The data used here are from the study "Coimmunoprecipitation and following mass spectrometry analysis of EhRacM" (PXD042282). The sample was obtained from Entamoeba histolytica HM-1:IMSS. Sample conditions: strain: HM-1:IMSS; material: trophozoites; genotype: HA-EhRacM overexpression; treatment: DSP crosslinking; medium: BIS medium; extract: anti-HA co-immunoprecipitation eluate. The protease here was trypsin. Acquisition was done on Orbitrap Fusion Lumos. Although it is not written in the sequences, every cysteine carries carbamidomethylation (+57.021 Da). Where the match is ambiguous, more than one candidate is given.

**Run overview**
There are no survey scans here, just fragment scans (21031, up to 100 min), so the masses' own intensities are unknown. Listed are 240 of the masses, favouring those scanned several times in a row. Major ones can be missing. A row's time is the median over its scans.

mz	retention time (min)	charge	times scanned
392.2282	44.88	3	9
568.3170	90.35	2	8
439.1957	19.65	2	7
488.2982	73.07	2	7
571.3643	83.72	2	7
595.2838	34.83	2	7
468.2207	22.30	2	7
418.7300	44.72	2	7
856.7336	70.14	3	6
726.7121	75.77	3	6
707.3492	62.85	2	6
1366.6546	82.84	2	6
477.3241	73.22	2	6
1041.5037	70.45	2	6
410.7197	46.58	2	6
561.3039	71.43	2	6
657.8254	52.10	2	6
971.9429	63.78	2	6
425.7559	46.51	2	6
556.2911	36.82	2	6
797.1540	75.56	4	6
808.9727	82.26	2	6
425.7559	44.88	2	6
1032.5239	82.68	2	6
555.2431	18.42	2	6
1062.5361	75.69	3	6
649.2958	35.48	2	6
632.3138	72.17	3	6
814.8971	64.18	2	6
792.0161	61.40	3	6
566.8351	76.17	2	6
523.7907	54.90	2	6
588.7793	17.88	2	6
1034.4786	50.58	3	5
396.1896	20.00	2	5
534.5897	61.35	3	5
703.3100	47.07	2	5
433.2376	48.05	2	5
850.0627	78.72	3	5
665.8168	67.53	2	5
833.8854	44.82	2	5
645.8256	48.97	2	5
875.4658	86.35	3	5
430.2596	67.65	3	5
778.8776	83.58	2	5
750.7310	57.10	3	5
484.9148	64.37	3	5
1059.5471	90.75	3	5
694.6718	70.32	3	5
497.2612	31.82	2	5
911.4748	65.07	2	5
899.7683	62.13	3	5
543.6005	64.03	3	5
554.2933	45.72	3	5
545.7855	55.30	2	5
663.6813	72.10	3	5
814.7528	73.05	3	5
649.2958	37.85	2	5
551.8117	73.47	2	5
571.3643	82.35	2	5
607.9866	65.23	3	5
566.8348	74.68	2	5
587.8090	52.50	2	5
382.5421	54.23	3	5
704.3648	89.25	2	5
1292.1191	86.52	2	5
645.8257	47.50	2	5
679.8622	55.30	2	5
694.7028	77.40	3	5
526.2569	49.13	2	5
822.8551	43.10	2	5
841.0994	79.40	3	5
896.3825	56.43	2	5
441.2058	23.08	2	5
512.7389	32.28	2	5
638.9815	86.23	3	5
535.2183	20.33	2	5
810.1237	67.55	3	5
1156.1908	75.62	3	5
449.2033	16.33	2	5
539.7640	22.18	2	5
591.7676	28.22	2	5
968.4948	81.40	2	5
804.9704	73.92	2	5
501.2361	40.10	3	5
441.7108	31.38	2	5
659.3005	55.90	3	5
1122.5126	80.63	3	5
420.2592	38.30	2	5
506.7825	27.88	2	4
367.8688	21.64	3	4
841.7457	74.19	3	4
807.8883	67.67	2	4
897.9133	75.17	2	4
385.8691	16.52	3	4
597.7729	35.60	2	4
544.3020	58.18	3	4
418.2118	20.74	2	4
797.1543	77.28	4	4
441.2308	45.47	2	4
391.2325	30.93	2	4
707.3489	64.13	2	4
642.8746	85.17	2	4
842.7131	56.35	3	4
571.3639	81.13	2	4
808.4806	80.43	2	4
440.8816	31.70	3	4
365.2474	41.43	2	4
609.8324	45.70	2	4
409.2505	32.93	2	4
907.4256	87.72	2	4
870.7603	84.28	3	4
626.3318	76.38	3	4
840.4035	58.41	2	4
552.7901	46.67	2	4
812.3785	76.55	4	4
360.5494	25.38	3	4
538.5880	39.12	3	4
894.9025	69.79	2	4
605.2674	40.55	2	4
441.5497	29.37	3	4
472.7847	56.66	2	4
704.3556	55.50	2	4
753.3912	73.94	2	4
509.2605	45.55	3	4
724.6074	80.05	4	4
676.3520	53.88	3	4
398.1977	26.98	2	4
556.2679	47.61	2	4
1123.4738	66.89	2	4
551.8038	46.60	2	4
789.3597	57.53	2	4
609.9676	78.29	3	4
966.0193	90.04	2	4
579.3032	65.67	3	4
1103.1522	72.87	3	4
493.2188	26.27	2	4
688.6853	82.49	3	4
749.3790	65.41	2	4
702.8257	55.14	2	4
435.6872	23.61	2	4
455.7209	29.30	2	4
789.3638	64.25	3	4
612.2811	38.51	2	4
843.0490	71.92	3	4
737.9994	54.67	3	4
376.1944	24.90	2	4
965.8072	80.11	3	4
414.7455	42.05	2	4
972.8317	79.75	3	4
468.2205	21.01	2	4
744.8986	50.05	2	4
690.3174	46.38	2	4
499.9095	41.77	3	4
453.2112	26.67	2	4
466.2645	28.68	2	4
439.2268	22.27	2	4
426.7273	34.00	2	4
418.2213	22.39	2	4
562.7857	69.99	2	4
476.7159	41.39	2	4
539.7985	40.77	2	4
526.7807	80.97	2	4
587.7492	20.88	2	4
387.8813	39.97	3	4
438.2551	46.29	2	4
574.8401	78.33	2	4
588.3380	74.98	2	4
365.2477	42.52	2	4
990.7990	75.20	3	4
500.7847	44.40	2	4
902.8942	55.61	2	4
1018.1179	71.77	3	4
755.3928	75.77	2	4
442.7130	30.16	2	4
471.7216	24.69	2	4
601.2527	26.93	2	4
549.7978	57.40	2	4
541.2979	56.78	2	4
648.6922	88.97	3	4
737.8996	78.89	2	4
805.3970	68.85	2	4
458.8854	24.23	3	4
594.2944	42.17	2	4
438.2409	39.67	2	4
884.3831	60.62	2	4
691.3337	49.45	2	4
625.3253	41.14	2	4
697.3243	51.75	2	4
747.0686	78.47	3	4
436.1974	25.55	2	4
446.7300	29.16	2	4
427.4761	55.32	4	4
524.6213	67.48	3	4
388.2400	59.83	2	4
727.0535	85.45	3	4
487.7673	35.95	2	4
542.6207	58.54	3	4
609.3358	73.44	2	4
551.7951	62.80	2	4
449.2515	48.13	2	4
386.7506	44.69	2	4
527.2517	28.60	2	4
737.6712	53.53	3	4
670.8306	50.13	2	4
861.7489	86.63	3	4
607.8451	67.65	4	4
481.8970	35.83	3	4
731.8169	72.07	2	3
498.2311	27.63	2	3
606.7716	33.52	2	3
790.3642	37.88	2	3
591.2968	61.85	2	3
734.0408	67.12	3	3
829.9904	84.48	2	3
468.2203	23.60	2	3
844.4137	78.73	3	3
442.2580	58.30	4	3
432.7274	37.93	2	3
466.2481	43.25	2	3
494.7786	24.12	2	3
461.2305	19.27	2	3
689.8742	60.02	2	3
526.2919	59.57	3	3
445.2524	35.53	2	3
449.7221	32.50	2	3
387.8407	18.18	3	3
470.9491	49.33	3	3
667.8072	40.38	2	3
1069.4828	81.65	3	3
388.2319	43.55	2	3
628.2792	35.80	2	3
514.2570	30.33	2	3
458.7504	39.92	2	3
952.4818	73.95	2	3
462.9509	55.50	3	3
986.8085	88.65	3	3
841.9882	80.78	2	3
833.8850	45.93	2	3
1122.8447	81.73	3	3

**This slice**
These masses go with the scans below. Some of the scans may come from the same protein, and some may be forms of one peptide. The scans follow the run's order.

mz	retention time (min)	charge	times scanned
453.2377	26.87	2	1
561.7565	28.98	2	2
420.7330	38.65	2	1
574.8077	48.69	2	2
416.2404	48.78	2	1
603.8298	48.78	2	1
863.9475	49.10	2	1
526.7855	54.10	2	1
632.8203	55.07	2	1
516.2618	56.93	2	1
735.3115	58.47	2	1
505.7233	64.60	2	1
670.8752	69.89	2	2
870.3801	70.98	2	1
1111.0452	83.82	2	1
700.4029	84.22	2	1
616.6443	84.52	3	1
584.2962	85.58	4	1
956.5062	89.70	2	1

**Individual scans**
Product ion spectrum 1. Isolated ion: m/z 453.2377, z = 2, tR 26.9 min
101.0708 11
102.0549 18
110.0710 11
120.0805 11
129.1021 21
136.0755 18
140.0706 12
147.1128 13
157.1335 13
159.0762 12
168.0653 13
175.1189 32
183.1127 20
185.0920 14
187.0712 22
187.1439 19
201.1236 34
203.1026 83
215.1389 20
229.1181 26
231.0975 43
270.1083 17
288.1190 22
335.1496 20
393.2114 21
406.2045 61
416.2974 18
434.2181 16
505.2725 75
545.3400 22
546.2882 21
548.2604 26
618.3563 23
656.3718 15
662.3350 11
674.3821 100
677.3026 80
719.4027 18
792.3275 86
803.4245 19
Top candidate: ADTLVSGSR
Assignment confidence: high, 99%
Protein: Guanine nucleotide-binding protein subunit beta 2-like 1, putative (EHI_171280, C4M6P6)
Assigned peaks:
159.0762 → a2
175.1189 → y1
187.0712 → b2
270.1083 → b3-18
288.1190 → b3
406.2045 → y4
505.2725 → y5
618.3563 → y6
719.4027 → y7

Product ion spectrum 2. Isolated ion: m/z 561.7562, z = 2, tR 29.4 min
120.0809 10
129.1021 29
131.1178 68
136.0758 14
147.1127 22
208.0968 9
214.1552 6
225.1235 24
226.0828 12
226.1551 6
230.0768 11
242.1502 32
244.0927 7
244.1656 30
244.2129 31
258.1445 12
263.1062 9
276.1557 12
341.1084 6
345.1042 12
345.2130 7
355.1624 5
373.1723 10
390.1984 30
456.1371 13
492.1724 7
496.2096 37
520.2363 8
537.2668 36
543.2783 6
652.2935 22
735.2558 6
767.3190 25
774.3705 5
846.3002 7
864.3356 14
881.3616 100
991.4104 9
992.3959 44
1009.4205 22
Top candidate: IQNDDFNEK
Assignment confidence: high, 99%
Protein: Radical SAM domain protein (EHI_068170, C4LU10)
Assigned peaks:
120.0809 → immonium F
129.1021 → y1-18
147.1127 → y1
214.1552 → a2
225.1235 → b2-17
226.0828 → NE-18 internal
230.0768 → ND internal
242.1502 → b2
244.0927 → NE internal
258.1445 → y2-18
276.1557 → y2
345.1042 → NDD internal
373.1723 → y3-17
390.1984 → y3
492.1724 → NDDF internal
496.2096 → y8-18^2
520.2363 → y4-17
537.2668 → y4
652.2935 → y5
767.3190 → y6
864.3356 → y7-17
881.3616 → y7
991.4104 → y8-18
992.3959 → y8-17
1009.4205 → y8

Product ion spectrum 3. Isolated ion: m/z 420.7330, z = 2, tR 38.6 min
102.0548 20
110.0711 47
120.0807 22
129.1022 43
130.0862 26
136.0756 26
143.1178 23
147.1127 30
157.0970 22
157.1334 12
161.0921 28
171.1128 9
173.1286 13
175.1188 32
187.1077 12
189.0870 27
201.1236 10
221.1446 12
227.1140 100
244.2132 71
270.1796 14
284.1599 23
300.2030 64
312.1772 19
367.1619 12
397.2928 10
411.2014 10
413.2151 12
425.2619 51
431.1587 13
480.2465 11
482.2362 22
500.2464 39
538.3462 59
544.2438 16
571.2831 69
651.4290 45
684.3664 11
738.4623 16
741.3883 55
Top candidate: VGIASSVHA
Assignment confidence: high, 99%
Protein: Guanine nucleotide-binding protein subunit beta 2-like 1, putative (EHI_171280, C4M6P6)
Assigned peaks:
110.0711 → immonium H
129.1022 → a2
157.0970 → b2
227.1140 → y2
270.1796 → b3
411.2014 → SSVH internal
413.2151 → y4
482.2362 → y5-18
500.2464 → y5
571.2831 → y6
684.3664 → y7
741.3883 → y8
Likely co-fragmented peptide: TSLLLHR [z=2] - y1 175.1188, b2 189.0870, y2 312.1772, y3 425.2619, y4 538.3462, y5 651.4290, y6 738.4623

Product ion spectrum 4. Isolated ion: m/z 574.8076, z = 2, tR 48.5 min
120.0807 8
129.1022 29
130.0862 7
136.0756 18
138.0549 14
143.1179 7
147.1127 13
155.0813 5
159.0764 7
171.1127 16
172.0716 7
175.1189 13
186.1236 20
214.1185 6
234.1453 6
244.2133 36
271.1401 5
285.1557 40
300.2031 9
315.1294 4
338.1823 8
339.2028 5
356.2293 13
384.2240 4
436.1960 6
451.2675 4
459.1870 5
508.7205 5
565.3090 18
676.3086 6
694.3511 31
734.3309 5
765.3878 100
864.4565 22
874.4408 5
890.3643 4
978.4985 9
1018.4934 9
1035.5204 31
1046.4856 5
Top candidate: LGNVAENIYR
Assignment confidence: high, 99%
Protein: HEAT repeat domain containing protein (EHI_151640, C4LSK5)
Assigned peaks:
136.0756 → immonium Y
143.1179 → a2
171.1127 → b2
172.0716 → GN internal
175.1189 → y1
186.1236 → NV-28 internal
214.1185 → NV internal
271.1401 → GNV internal
285.1557 → b3
315.1294 → AEN internal
338.1823 → y2
356.2293 → a4
384.2240 → b4
451.2675 → y3
565.3090 → y4
694.3511 → y5
765.3878 → y6
864.4565 → y7
978.4985 → y8
1018.4934 → y9-17
1035.5204 → y9

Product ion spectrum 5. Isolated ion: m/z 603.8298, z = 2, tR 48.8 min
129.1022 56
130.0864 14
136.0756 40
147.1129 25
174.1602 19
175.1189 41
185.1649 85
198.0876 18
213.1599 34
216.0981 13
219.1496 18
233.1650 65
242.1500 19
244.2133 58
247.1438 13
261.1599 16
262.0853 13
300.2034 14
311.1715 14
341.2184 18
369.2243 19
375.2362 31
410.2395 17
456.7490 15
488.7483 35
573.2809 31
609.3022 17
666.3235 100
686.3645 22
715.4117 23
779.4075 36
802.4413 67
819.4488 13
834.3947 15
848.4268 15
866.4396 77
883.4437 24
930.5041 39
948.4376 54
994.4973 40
Top candidate: VLQSIGSM(+15.99)LSR
Assignment confidence: high, 99%
Protein: HEAT repeat domain containing protein (EHI_151640, C4LSK5)
Assigned peaks:
175.1189 → y1
185.1649 → a2
198.0876 → QS-18 internal
213.1599 → b2
216.0981 → QS internal
242.1500 → LQ internal
341.2184 → b3
375.2362 → y3
410.2395 → b4-18
488.7483 → y9-18^2
609.3022 → y5
666.3235 → y6
715.4117 → y7-64
779.4075 → y7
802.4413 → y8-64
848.4268 → y8-18
866.4396 → y8
930.5041 → y9-64
994.4973 → y9

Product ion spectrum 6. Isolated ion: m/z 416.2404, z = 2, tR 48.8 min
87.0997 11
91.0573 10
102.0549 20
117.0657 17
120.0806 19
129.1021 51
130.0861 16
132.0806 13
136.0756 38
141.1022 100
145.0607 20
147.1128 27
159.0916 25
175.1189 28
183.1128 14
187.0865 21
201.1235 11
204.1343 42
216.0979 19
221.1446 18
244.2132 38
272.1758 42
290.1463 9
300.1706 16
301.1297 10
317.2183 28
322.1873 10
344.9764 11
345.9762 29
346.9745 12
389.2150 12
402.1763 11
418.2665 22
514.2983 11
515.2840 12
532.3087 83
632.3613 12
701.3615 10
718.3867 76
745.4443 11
Top candidate: LWNTLGK
Assignment confidence: high, 99%
Protein: Guanine nucleotide-binding protein subunit beta 2-like 1, putative (EHI_171280, C4M6P6)
Assigned peaks:
129.1021 → y1-18
130.0861 → y1-17
147.1128 → y1
159.0916 → immonium W
201.1235 → y4-17^2
204.1343 → y2
216.0979 → NT internal
272.1758 → a2
300.1706 → b2
301.1297 → WN internal
317.2183 → y3
402.1763 → WNT internal
418.2665 → y4
514.2983 → y5-18
515.2840 → y5-17
532.3087 → y5
701.3615 → y6-17
718.3867 → y6

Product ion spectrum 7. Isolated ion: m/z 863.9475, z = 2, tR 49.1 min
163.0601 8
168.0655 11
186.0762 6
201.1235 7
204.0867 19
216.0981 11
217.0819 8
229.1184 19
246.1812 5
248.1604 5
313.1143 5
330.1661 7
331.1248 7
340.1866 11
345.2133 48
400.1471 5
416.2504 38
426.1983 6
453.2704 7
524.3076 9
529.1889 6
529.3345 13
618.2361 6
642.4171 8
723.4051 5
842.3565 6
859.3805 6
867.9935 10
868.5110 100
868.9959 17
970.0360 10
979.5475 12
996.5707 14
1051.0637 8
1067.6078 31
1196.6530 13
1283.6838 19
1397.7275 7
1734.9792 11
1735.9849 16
Top candidate: IDTNSEAQPEIIAPTK
Assignment confidence: high, 99%
Protein: Guanine nucleotide-binding protein subunit beta 2-like 1, putative (EHI_171280, C4M6P6)
Assigned peaks:
201.1235 → a2
216.0981 → TN internal
217.0819 → DT internal
229.1184 → b2
248.1604 → y2
313.1143 → DTN-18 internal
330.1661 → b3
331.1248 → DTN internal
340.1866 → PEI internal
345.2133 → y3
416.2504 → y4
426.1983 → b4-18
453.2704 → PEII internal
524.3076 → PEIIA internal
529.3345 → y5
642.4171 → y6
842.3565 → b8-17
859.3805 → b8
868.5110 → y8
979.5475 → y9-17
996.5707 → y9
1067.6078 → y10
1196.6530 → y11
1283.6838 → y12
1397.7275 → y13

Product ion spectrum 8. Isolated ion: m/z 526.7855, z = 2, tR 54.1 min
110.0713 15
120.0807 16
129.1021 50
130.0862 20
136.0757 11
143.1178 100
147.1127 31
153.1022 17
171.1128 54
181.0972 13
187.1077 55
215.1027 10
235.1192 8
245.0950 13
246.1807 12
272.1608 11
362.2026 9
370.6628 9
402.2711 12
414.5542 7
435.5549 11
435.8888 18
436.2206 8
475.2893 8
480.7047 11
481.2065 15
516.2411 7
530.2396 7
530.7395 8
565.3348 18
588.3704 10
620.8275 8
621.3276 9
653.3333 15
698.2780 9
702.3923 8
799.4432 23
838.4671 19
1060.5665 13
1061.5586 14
Top candidate: DVSYLINTK
Assignment confidence: high, 99%
Protein: Radical SAM domain protein (EHI_068170, C4LU10)
Assigned peaks:
129.1021 → y1-18
130.0862 → y1-17
136.0757 → immonium Y
147.1127 → y1
187.1077 → a2
215.1027 → b2
362.2026 → y3
475.2893 → y4
588.3704 → y5
838.4671 → y7

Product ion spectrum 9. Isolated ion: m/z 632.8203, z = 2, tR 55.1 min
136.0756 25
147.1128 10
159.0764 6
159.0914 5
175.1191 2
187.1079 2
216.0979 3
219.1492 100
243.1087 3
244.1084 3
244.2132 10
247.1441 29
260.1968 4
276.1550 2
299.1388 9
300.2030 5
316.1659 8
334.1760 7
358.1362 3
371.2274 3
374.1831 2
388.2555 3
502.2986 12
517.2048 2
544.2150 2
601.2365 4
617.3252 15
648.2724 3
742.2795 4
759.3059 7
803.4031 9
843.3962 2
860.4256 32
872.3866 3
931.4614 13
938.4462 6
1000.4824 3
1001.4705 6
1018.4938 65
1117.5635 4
Top candidate: FVSAGWDNQIK
Assignment confidence: high, 99%
Protein: Guanine nucleotide-binding protein subunit beta 2-like 1, putative (EHI_171280, C4M6P6)
Assigned peaks:
147.1128 → y1
159.0764 → SA internal
159.0914 → immonium W
187.1079 → VS internal
216.0979 → SAG internal
219.1492 → a2
243.1087 → NQ internal
244.1084 → GW internal
247.1441 → b2
260.1968 → y2
316.1659 → b3-18
334.1760 → b3
358.1362 → DNQ internal
371.2274 → y3-17
388.2555 → y3
502.2986 → y4
544.2150 → WDNQ internal
617.3252 → y5
803.4031 → y6
843.3962 → y7-17
860.4256 → y7
931.4614 → y8
1000.4824 → y9-18
1001.4705 → y9-17
1018.4938 → y9
1117.5635 → y10

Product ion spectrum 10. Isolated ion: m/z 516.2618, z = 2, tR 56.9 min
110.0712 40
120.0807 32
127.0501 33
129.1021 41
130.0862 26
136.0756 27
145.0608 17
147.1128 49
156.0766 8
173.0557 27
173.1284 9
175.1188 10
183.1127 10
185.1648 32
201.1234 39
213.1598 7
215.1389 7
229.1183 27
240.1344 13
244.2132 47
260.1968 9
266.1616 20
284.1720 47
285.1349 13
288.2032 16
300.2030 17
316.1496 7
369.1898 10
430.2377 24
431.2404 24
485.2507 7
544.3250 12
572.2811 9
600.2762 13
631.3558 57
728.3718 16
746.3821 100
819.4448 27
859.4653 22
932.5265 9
Top candidate: GDLDSLFHK
Assignment confidence: high, 99%
Protein: HEAT repeat domain containing protein (EHI_151640, C4LSK5)
Assigned peaks:
110.0712 → immonium H
120.0807 → immonium F
129.1021 → y1-18
130.0862 → y1-17
145.0608 → a2
147.1128 → y1
173.0557 → b2
173.1284 → SL-28 internal
183.1127 → SL-18 internal
201.1234 → SL internal
229.1183 → DL internal
266.1616 → y2-18
284.1720 → y2
285.1349 → FH internal
316.1496 → LDS internal
430.2377 → y7^2
431.2404 → y3
485.2507 → SLFH internal
544.3250 → y4
631.3558 → y5
728.3718 → y6-18
746.3821 → y6
859.4653 → y7

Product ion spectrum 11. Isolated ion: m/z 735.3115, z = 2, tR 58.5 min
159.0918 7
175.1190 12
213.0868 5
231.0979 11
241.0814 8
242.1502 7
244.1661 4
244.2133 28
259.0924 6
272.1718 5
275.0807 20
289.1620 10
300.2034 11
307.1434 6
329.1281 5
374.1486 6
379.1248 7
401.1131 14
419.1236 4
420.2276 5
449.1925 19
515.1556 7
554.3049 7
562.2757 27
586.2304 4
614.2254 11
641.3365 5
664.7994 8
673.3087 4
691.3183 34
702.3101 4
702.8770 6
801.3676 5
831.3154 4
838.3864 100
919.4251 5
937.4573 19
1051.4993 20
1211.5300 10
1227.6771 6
Top candidate: EECNVFELCGGR
Assignment confidence: high, 99%
Protein: Radical SAM domain protein (EHI_068170, C4LU10)
Assigned peaks:
175.1190 → y1
231.0979 → a2
241.0814 → b2-18
259.0924 → b2
275.0807 → CN internal
289.1620 → y3
374.1486 → CNV internal
401.1131 → b3-18
419.1236 → b3
449.1925 → y4
515.1556 → b4-18
562.2757 → y5
614.2254 → b5-18
673.3087 → y6-18
691.3183 → y6
838.3864 → y7
937.4573 → y8
1051.4993 → y9
1211.5300 → y10

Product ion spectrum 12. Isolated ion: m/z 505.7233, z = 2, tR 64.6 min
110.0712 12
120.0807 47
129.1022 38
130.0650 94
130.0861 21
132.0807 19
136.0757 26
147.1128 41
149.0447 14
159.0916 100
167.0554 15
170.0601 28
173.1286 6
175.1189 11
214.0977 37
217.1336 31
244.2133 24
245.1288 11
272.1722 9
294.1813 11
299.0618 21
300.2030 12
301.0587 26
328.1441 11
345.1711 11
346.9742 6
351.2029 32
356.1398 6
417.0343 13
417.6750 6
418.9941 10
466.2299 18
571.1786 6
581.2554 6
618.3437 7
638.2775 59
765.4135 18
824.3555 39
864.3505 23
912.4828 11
Top candidate: WWGDDGFK
Assignment confidence: high, 99%
Protein: Radical SAM domain protein (EHI_068170, C4LU10)
Assigned peaks:
120.0807 → immonium F
129.1022 → y1-18
130.0861 → y1-17
147.1128 → y1
159.0916 → immonium W
294.1813 → y2
345.1711 → a2
351.2029 → y3
466.2299 → y4
581.2554 → y5
638.2775 → y6
824.3555 → y7

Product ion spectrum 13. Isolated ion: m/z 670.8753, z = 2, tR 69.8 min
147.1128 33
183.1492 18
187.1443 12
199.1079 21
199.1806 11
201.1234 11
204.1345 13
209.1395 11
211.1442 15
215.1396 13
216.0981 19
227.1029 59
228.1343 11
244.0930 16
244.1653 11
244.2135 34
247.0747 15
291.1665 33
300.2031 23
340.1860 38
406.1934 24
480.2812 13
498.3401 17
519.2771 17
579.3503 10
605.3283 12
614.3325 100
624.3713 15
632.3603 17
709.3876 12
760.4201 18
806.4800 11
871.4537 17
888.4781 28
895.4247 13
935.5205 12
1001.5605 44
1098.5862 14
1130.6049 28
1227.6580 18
Top candidate: IPEIQQLIDSGK
Assignment confidence: high, 99%
Protein: Radical SAM domain protein (EHI_068170, C4LU10)
Assigned peaks:
147.1128 → y1
183.1492 → a2
199.1079 → PE-28 internal
204.1345 → y2
211.1442 → b2
227.1029 → PE internal
291.1665 → y3
340.1860 → b3
406.1934 → y4
519.2771 → y5
605.3283 → y11-18^2
614.3325 → y11^2
632.3603 → y6
709.3876 → b6
760.4201 → y7
871.4537 → y8-17
888.4781 → y8
1001.5605 → y9
1130.6049 → y10
1227.6580 → y11

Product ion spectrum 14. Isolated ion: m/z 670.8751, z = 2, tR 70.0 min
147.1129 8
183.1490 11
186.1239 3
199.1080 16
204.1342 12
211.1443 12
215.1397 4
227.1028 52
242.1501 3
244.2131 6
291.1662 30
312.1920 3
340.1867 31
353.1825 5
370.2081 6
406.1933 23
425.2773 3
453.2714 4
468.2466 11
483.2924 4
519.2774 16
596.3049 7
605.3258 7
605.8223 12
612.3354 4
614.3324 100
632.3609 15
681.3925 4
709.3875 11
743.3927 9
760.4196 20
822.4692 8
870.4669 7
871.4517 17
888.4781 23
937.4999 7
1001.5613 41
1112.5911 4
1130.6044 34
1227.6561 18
Same precursor as scan 13 and at about the same time. The peaks in common include scan 13's y5, y6, y7, y8, y9, y10, y11 and y11^2.
Top candidate: IPEIQQLIDSGK
Assignment confidence: high, 99%
Protein: Radical SAM domain protein (EHI_068170, C4LU10)
Assigned peaks:
147.1129 → y1
183.1490 → a2
186.1239 → y2-18
199.1080 → PE-28 internal
204.1342 → y2
211.1443 → b2
227.1028 → PE internal
242.1501 → IQ internal
291.1662 → y3
312.1920 → a3
340.1867 → b3
370.2081 → IQQ internal
406.1933 → y4
425.2773 → a4
453.2714 → b4
468.2466 → PEIQ internal
483.2924 → IQQL internal
519.2774 → y5
596.3049 → PEIQQ internal
605.3258 → y11-18^2
605.8223 → y11-17^2
614.3324 → y11^2
632.3609 → y6
681.3925 → a6
709.3875 → b6
743.3927 → y7-17
760.4196 → y7
822.4692 → b7
870.4669 → y8-18
871.4517 → y8-17
888.4781 → y8
1001.5613 → y9
1112.5911 → y10-18
1130.6044 → y10
1227.6561 → y11

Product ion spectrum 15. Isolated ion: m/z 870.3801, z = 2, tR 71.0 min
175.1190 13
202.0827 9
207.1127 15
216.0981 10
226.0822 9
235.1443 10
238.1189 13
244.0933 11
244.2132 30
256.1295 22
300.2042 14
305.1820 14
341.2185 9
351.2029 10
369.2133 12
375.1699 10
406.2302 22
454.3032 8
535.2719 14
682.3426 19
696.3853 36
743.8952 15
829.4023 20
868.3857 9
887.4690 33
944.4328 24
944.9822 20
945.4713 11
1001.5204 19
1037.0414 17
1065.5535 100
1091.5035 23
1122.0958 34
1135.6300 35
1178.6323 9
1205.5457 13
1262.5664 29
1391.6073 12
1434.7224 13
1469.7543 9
Top candidate: FSNEGNFDFFETSAK
Assignment confidence: high, 99%
Protein: Rab family GTPase (EHI_004380, A0A8U0WPR3)
Assigned peaks:
207.1127 → a2
305.1820 → y3
406.2302 → y4
535.2719 → y5
682.3426 → y6
829.4023 → y7
944.4328 → y8
1091.5035 → y9
1205.5457 → y10
1262.5664 → y11
1391.6073 → y12

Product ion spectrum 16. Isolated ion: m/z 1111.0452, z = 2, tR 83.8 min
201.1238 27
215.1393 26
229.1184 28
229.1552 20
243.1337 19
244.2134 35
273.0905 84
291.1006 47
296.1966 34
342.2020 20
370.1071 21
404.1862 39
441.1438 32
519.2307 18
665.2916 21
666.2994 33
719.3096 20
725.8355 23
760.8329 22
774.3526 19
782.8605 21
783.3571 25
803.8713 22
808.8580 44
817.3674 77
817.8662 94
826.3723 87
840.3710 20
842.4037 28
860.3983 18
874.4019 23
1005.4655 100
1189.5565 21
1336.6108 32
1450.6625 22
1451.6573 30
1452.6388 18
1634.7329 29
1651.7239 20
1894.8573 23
Top candidate: LTVEDFHYPSFNNSIEVIP
Assignment confidence: high, 99%
Protein: Radical SAM domain protein (EHI_068170, C4LU10)
Assigned peaks:
201.1238 → TV internal
215.1393 → b2
229.1184 → VE internal
229.1552 → y2
243.1337 → IE internal
296.1966 → b3-18
342.2020 → IEV internal
725.8355 → b12^2
774.3526 → b13-17^2
782.8605 → b13^2
783.3571 → b13^2 M+1
817.3674 → b14-18^2
817.8662 → b14-17^2
826.3723 → b14^2
842.4037 → b7
874.4019 → b15-17^2
1005.4655 → b8
1189.5565 → b10
1336.6108 → b11
1450.6625 → b12
1451.6573 → b12 M+1
1651.7239 → b14

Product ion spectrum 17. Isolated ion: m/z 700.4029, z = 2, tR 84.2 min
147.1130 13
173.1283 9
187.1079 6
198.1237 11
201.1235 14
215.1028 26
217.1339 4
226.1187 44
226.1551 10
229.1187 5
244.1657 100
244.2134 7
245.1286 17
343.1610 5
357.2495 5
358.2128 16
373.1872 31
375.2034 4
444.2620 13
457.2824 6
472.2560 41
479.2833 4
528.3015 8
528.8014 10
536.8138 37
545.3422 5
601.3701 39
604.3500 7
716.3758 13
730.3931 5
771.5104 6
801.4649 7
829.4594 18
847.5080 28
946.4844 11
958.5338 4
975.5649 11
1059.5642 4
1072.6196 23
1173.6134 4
Top candidate: VDIPQFVPFIPK
Assignment confidence: high, 99%
Protein: HEAT repeat domain containing protein (EHI_151640, C4LSK5)
Assigned peaks:
147.1130 → y1
187.1079 → a2
198.1237 → PQ-28 internal
201.1235 → DI-28 internal
215.1028 → b2
217.1339 → PF-28 internal
226.1187 → PQ internal
226.1551 → y2-18
229.1187 → DI internal
244.1657 → y2
245.1286 → PF internal
357.2495 → y3
358.2128 → PFI internal
373.1872 → PQF internal
375.2034 → QFV internal
457.2824 → VPFI internal
472.2560 → PQFV internal
528.3015 → y9-17^2
528.8014 → y9-17^2 M+1
536.8138 → y9^2
601.3701 → y5
716.3758 → PQFVPF internal
847.5080 → y7
958.5338 → y8-17
975.5649 → y8
1072.6196 → y9

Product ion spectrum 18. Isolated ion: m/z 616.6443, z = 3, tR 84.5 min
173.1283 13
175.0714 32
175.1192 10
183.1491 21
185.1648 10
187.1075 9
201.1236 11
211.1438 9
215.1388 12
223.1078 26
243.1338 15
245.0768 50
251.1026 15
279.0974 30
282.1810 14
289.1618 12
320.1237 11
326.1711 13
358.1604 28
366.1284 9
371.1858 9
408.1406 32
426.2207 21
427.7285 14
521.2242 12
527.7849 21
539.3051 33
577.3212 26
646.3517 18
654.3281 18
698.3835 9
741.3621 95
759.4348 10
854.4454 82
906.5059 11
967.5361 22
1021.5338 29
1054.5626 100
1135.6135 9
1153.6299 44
Top candidate: SSYDEIVSLLSDLHNR
Assignment confidence: high, 99%
Protein: HEAT repeat domain containing protein (EHI_151640, C4LSK5)
Assigned peaks:
173.1283 → SL-28 internal
175.0714 → b2
175.1192 → y1
187.1075 → VS internal
201.1236 → SL internal
215.1388 → EI-28 internal
223.1078 → SY-28 internal
243.1338 → EI internal
245.0768 → DE internal
251.1026 → SY internal
279.0974 → YD internal
289.1618 → y2
320.1237 → b3-18
358.1604 → DEI internal
366.1284 → SYD internal
371.1858 → y6^2
408.1406 → YDE internal
426.2207 → y3
427.7285 → y7^2
521.2242 → YDEI internal
527.7849 → y9^2
539.3051 → y4
577.3212 → y10^2
654.3281 → y5
698.3835 → y12^2
741.3621 → y6
854.4454 → y7
967.5361 → y8
1054.5626 → y9
1135.6135 → y10-18
1153.6299 → y10

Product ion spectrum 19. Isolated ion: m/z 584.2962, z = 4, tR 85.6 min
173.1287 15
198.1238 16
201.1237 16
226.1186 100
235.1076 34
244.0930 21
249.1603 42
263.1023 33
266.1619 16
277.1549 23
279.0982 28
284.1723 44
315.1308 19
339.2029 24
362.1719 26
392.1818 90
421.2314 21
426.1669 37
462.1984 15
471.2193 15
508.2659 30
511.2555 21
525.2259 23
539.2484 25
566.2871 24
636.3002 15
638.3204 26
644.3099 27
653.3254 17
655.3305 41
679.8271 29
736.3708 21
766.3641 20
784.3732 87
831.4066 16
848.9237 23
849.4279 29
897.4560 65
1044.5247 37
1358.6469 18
Top candidate: IYDFVPQIADQFIEFSHHK
Assignment confidence: high, 99%
Protein: HEAT repeat domain containing protein (EHI_151640, C4LSK5)
Assigned peaks:
198.1238 → PQ-28 internal
226.1186 → PQ internal
235.1076 → FS internal
244.0930 → DQ internal
249.1603 → a2
263.1023 → DF internal
266.1619 → y2-18
277.1549 → b2
279.0982 → YD internal
284.1723 → y2
315.1308 → ADQ internal
339.2029 → PQI internal
362.1719 → DFV internal
392.1818 → b3
421.2314 → y3
426.1669 → YDF internal
462.1984 → ADQF internal
508.2659 → y4
511.2555 → a4
539.2484 → b4
566.2871 → y14^3
638.3204 → b5
644.3099 → y10^2
653.3254 → PQIADQ internal
655.3305 → y5
679.8271 → y11^2
736.3708 → y12^2
766.3641 → y6-18
784.3732 → y6
848.9237 → y14^2
849.4279 → y14^2 M+1
897.4560 → y7
1044.5247 → y8
1358.6469 → y11

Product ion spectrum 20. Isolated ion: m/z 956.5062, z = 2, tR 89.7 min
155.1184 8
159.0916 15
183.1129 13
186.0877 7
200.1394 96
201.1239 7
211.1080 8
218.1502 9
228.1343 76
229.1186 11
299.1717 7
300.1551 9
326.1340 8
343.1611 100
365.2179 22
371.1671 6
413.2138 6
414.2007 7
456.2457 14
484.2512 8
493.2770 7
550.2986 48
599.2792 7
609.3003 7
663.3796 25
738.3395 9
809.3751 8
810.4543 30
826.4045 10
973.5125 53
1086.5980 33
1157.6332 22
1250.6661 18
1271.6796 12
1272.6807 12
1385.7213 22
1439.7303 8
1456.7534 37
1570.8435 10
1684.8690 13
Top candidate: NIDIANNAIYFLGQFAK
Assignment confidence: high, 99%
Protein: HEAT repeat domain containing protein (EHI_151640, C4LSK5)
Assigned peaks:
186.0877 → AN internal
200.1394 → a2
201.1239 → y2-17
211.1080 → b2-17
218.1502 → y2
228.1343 → b2
229.1186 → ID internal
299.1717 → IAN internal
300.1551 → DIA internal
326.1340 → b3-17
343.1611 → b3
365.2179 → y3
371.1671 → ANNA internal
413.2138 → IANN internal
414.2007 → DIAN internal
456.2457 → b4
493.2770 → y4
550.2986 → y5
663.3796 → y6
738.3395 → b7-17
809.3751 → b8-17
810.4543 → y7
826.4045 → b8
973.5125 → y8
1086.5980 → y9
1157.6332 → y10
1271.6796 → y11
1272.6807 → y11 M+1
1385.7213 → y12
1439.7303 → y13-17
1456.7534 → y13
1684.8690 → y15

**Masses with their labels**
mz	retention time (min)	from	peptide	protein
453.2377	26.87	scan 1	ADTLVSGSR	Guanine nucleotide-binding protein subunit beta 2-like 1, putative (C4M6P6)
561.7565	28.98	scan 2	IQNDDFNEK	Radical SAM domain protein (C4LU10)
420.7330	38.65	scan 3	VGIASSVHA	Guanine nucleotide-binding protein subunit beta 2-like 1, putative (C4M6P6)
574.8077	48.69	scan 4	LGNVAENIYR	HEAT repeat domain containing protein (C4LSK5)
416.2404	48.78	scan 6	LWNTLGK	Guanine nucleotide-binding protein subunit beta 2-like 1, putative (C4M6P6)
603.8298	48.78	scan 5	VLQSIGSM(+15.99)LSR	HEAT repeat domain containing protein (C4LSK5)
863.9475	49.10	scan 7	IDTNSEAQPEIIAPTK	Guanine nucleotide-binding protein subunit beta 2-like 1, putative (C4M6P6)
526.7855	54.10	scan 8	DVSYLINTK	Radical SAM domain protein (C4LU10)
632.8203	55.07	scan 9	FVSAGWDNQIK	Guanine nucleotide-binding protein subunit beta 2-like 1, putative (C4M6P6)
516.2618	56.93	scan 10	GDLDSLFHK	HEAT repeat domain containing protein (C4LSK5)
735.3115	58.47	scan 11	EECNVFELCGGR	Radical SAM domain protein (C4LU10)
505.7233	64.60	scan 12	WWGDDGFK	Radical SAM domain protein (C4LU10)
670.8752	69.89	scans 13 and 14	IPEIQQLIDSGK	Radical SAM domain protein (C4LU10)
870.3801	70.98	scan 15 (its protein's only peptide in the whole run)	FSNEGNFDFFETSAK	Rab family GTPase (A0A8U0WPR3) (rests on one peptide)
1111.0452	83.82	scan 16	LTVEDFHYPSFNNSIEVIP	Radical SAM domain protein (C4LU10)
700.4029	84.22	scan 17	VDIPQFVPFIPK	HEAT repeat domain containing protein (C4LSK5)
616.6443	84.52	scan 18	SSYDEIVSLLSDLHNR	HEAT repeat domain containing protein (C4LSK5)
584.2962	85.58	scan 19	IYDFVPQIADQFIEFSHHK	HEAT repeat domain containing protein (C4LSK5)
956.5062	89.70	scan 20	NIDIANNAIYFLGQFAK	HEAT repeat domain containing protein (C4LSK5)

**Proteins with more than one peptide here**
- Scans 1, 3, 6, 7 and 9: 5 peptides of Guanine nucleotide-binding protein subunit beta 2-like 1, putative (EHI_171280, C4M6P6). These scans cover residues 31-39, 48-63, 137-143, 171-181 and 312-320 of its 320 residues.
- Scans 2, 8, 11, 12, 13, 14 and 16: 6 peptides of Radical SAM domain protein (EHI_068170, C4LU10). These scans cover residues 163-171, 279-287, 302-313, 322-329 and 346-376 of its 376 residues.
- Scans 4, 5, 10, 17, 18, 19 and 20: 7 peptides of HEAT repeat domain containing protein (EHI_151640, C4LSK5). These scans cover residues 878-936, 982-997, 1006-1015 and 1066-1074 of its 1074 residues.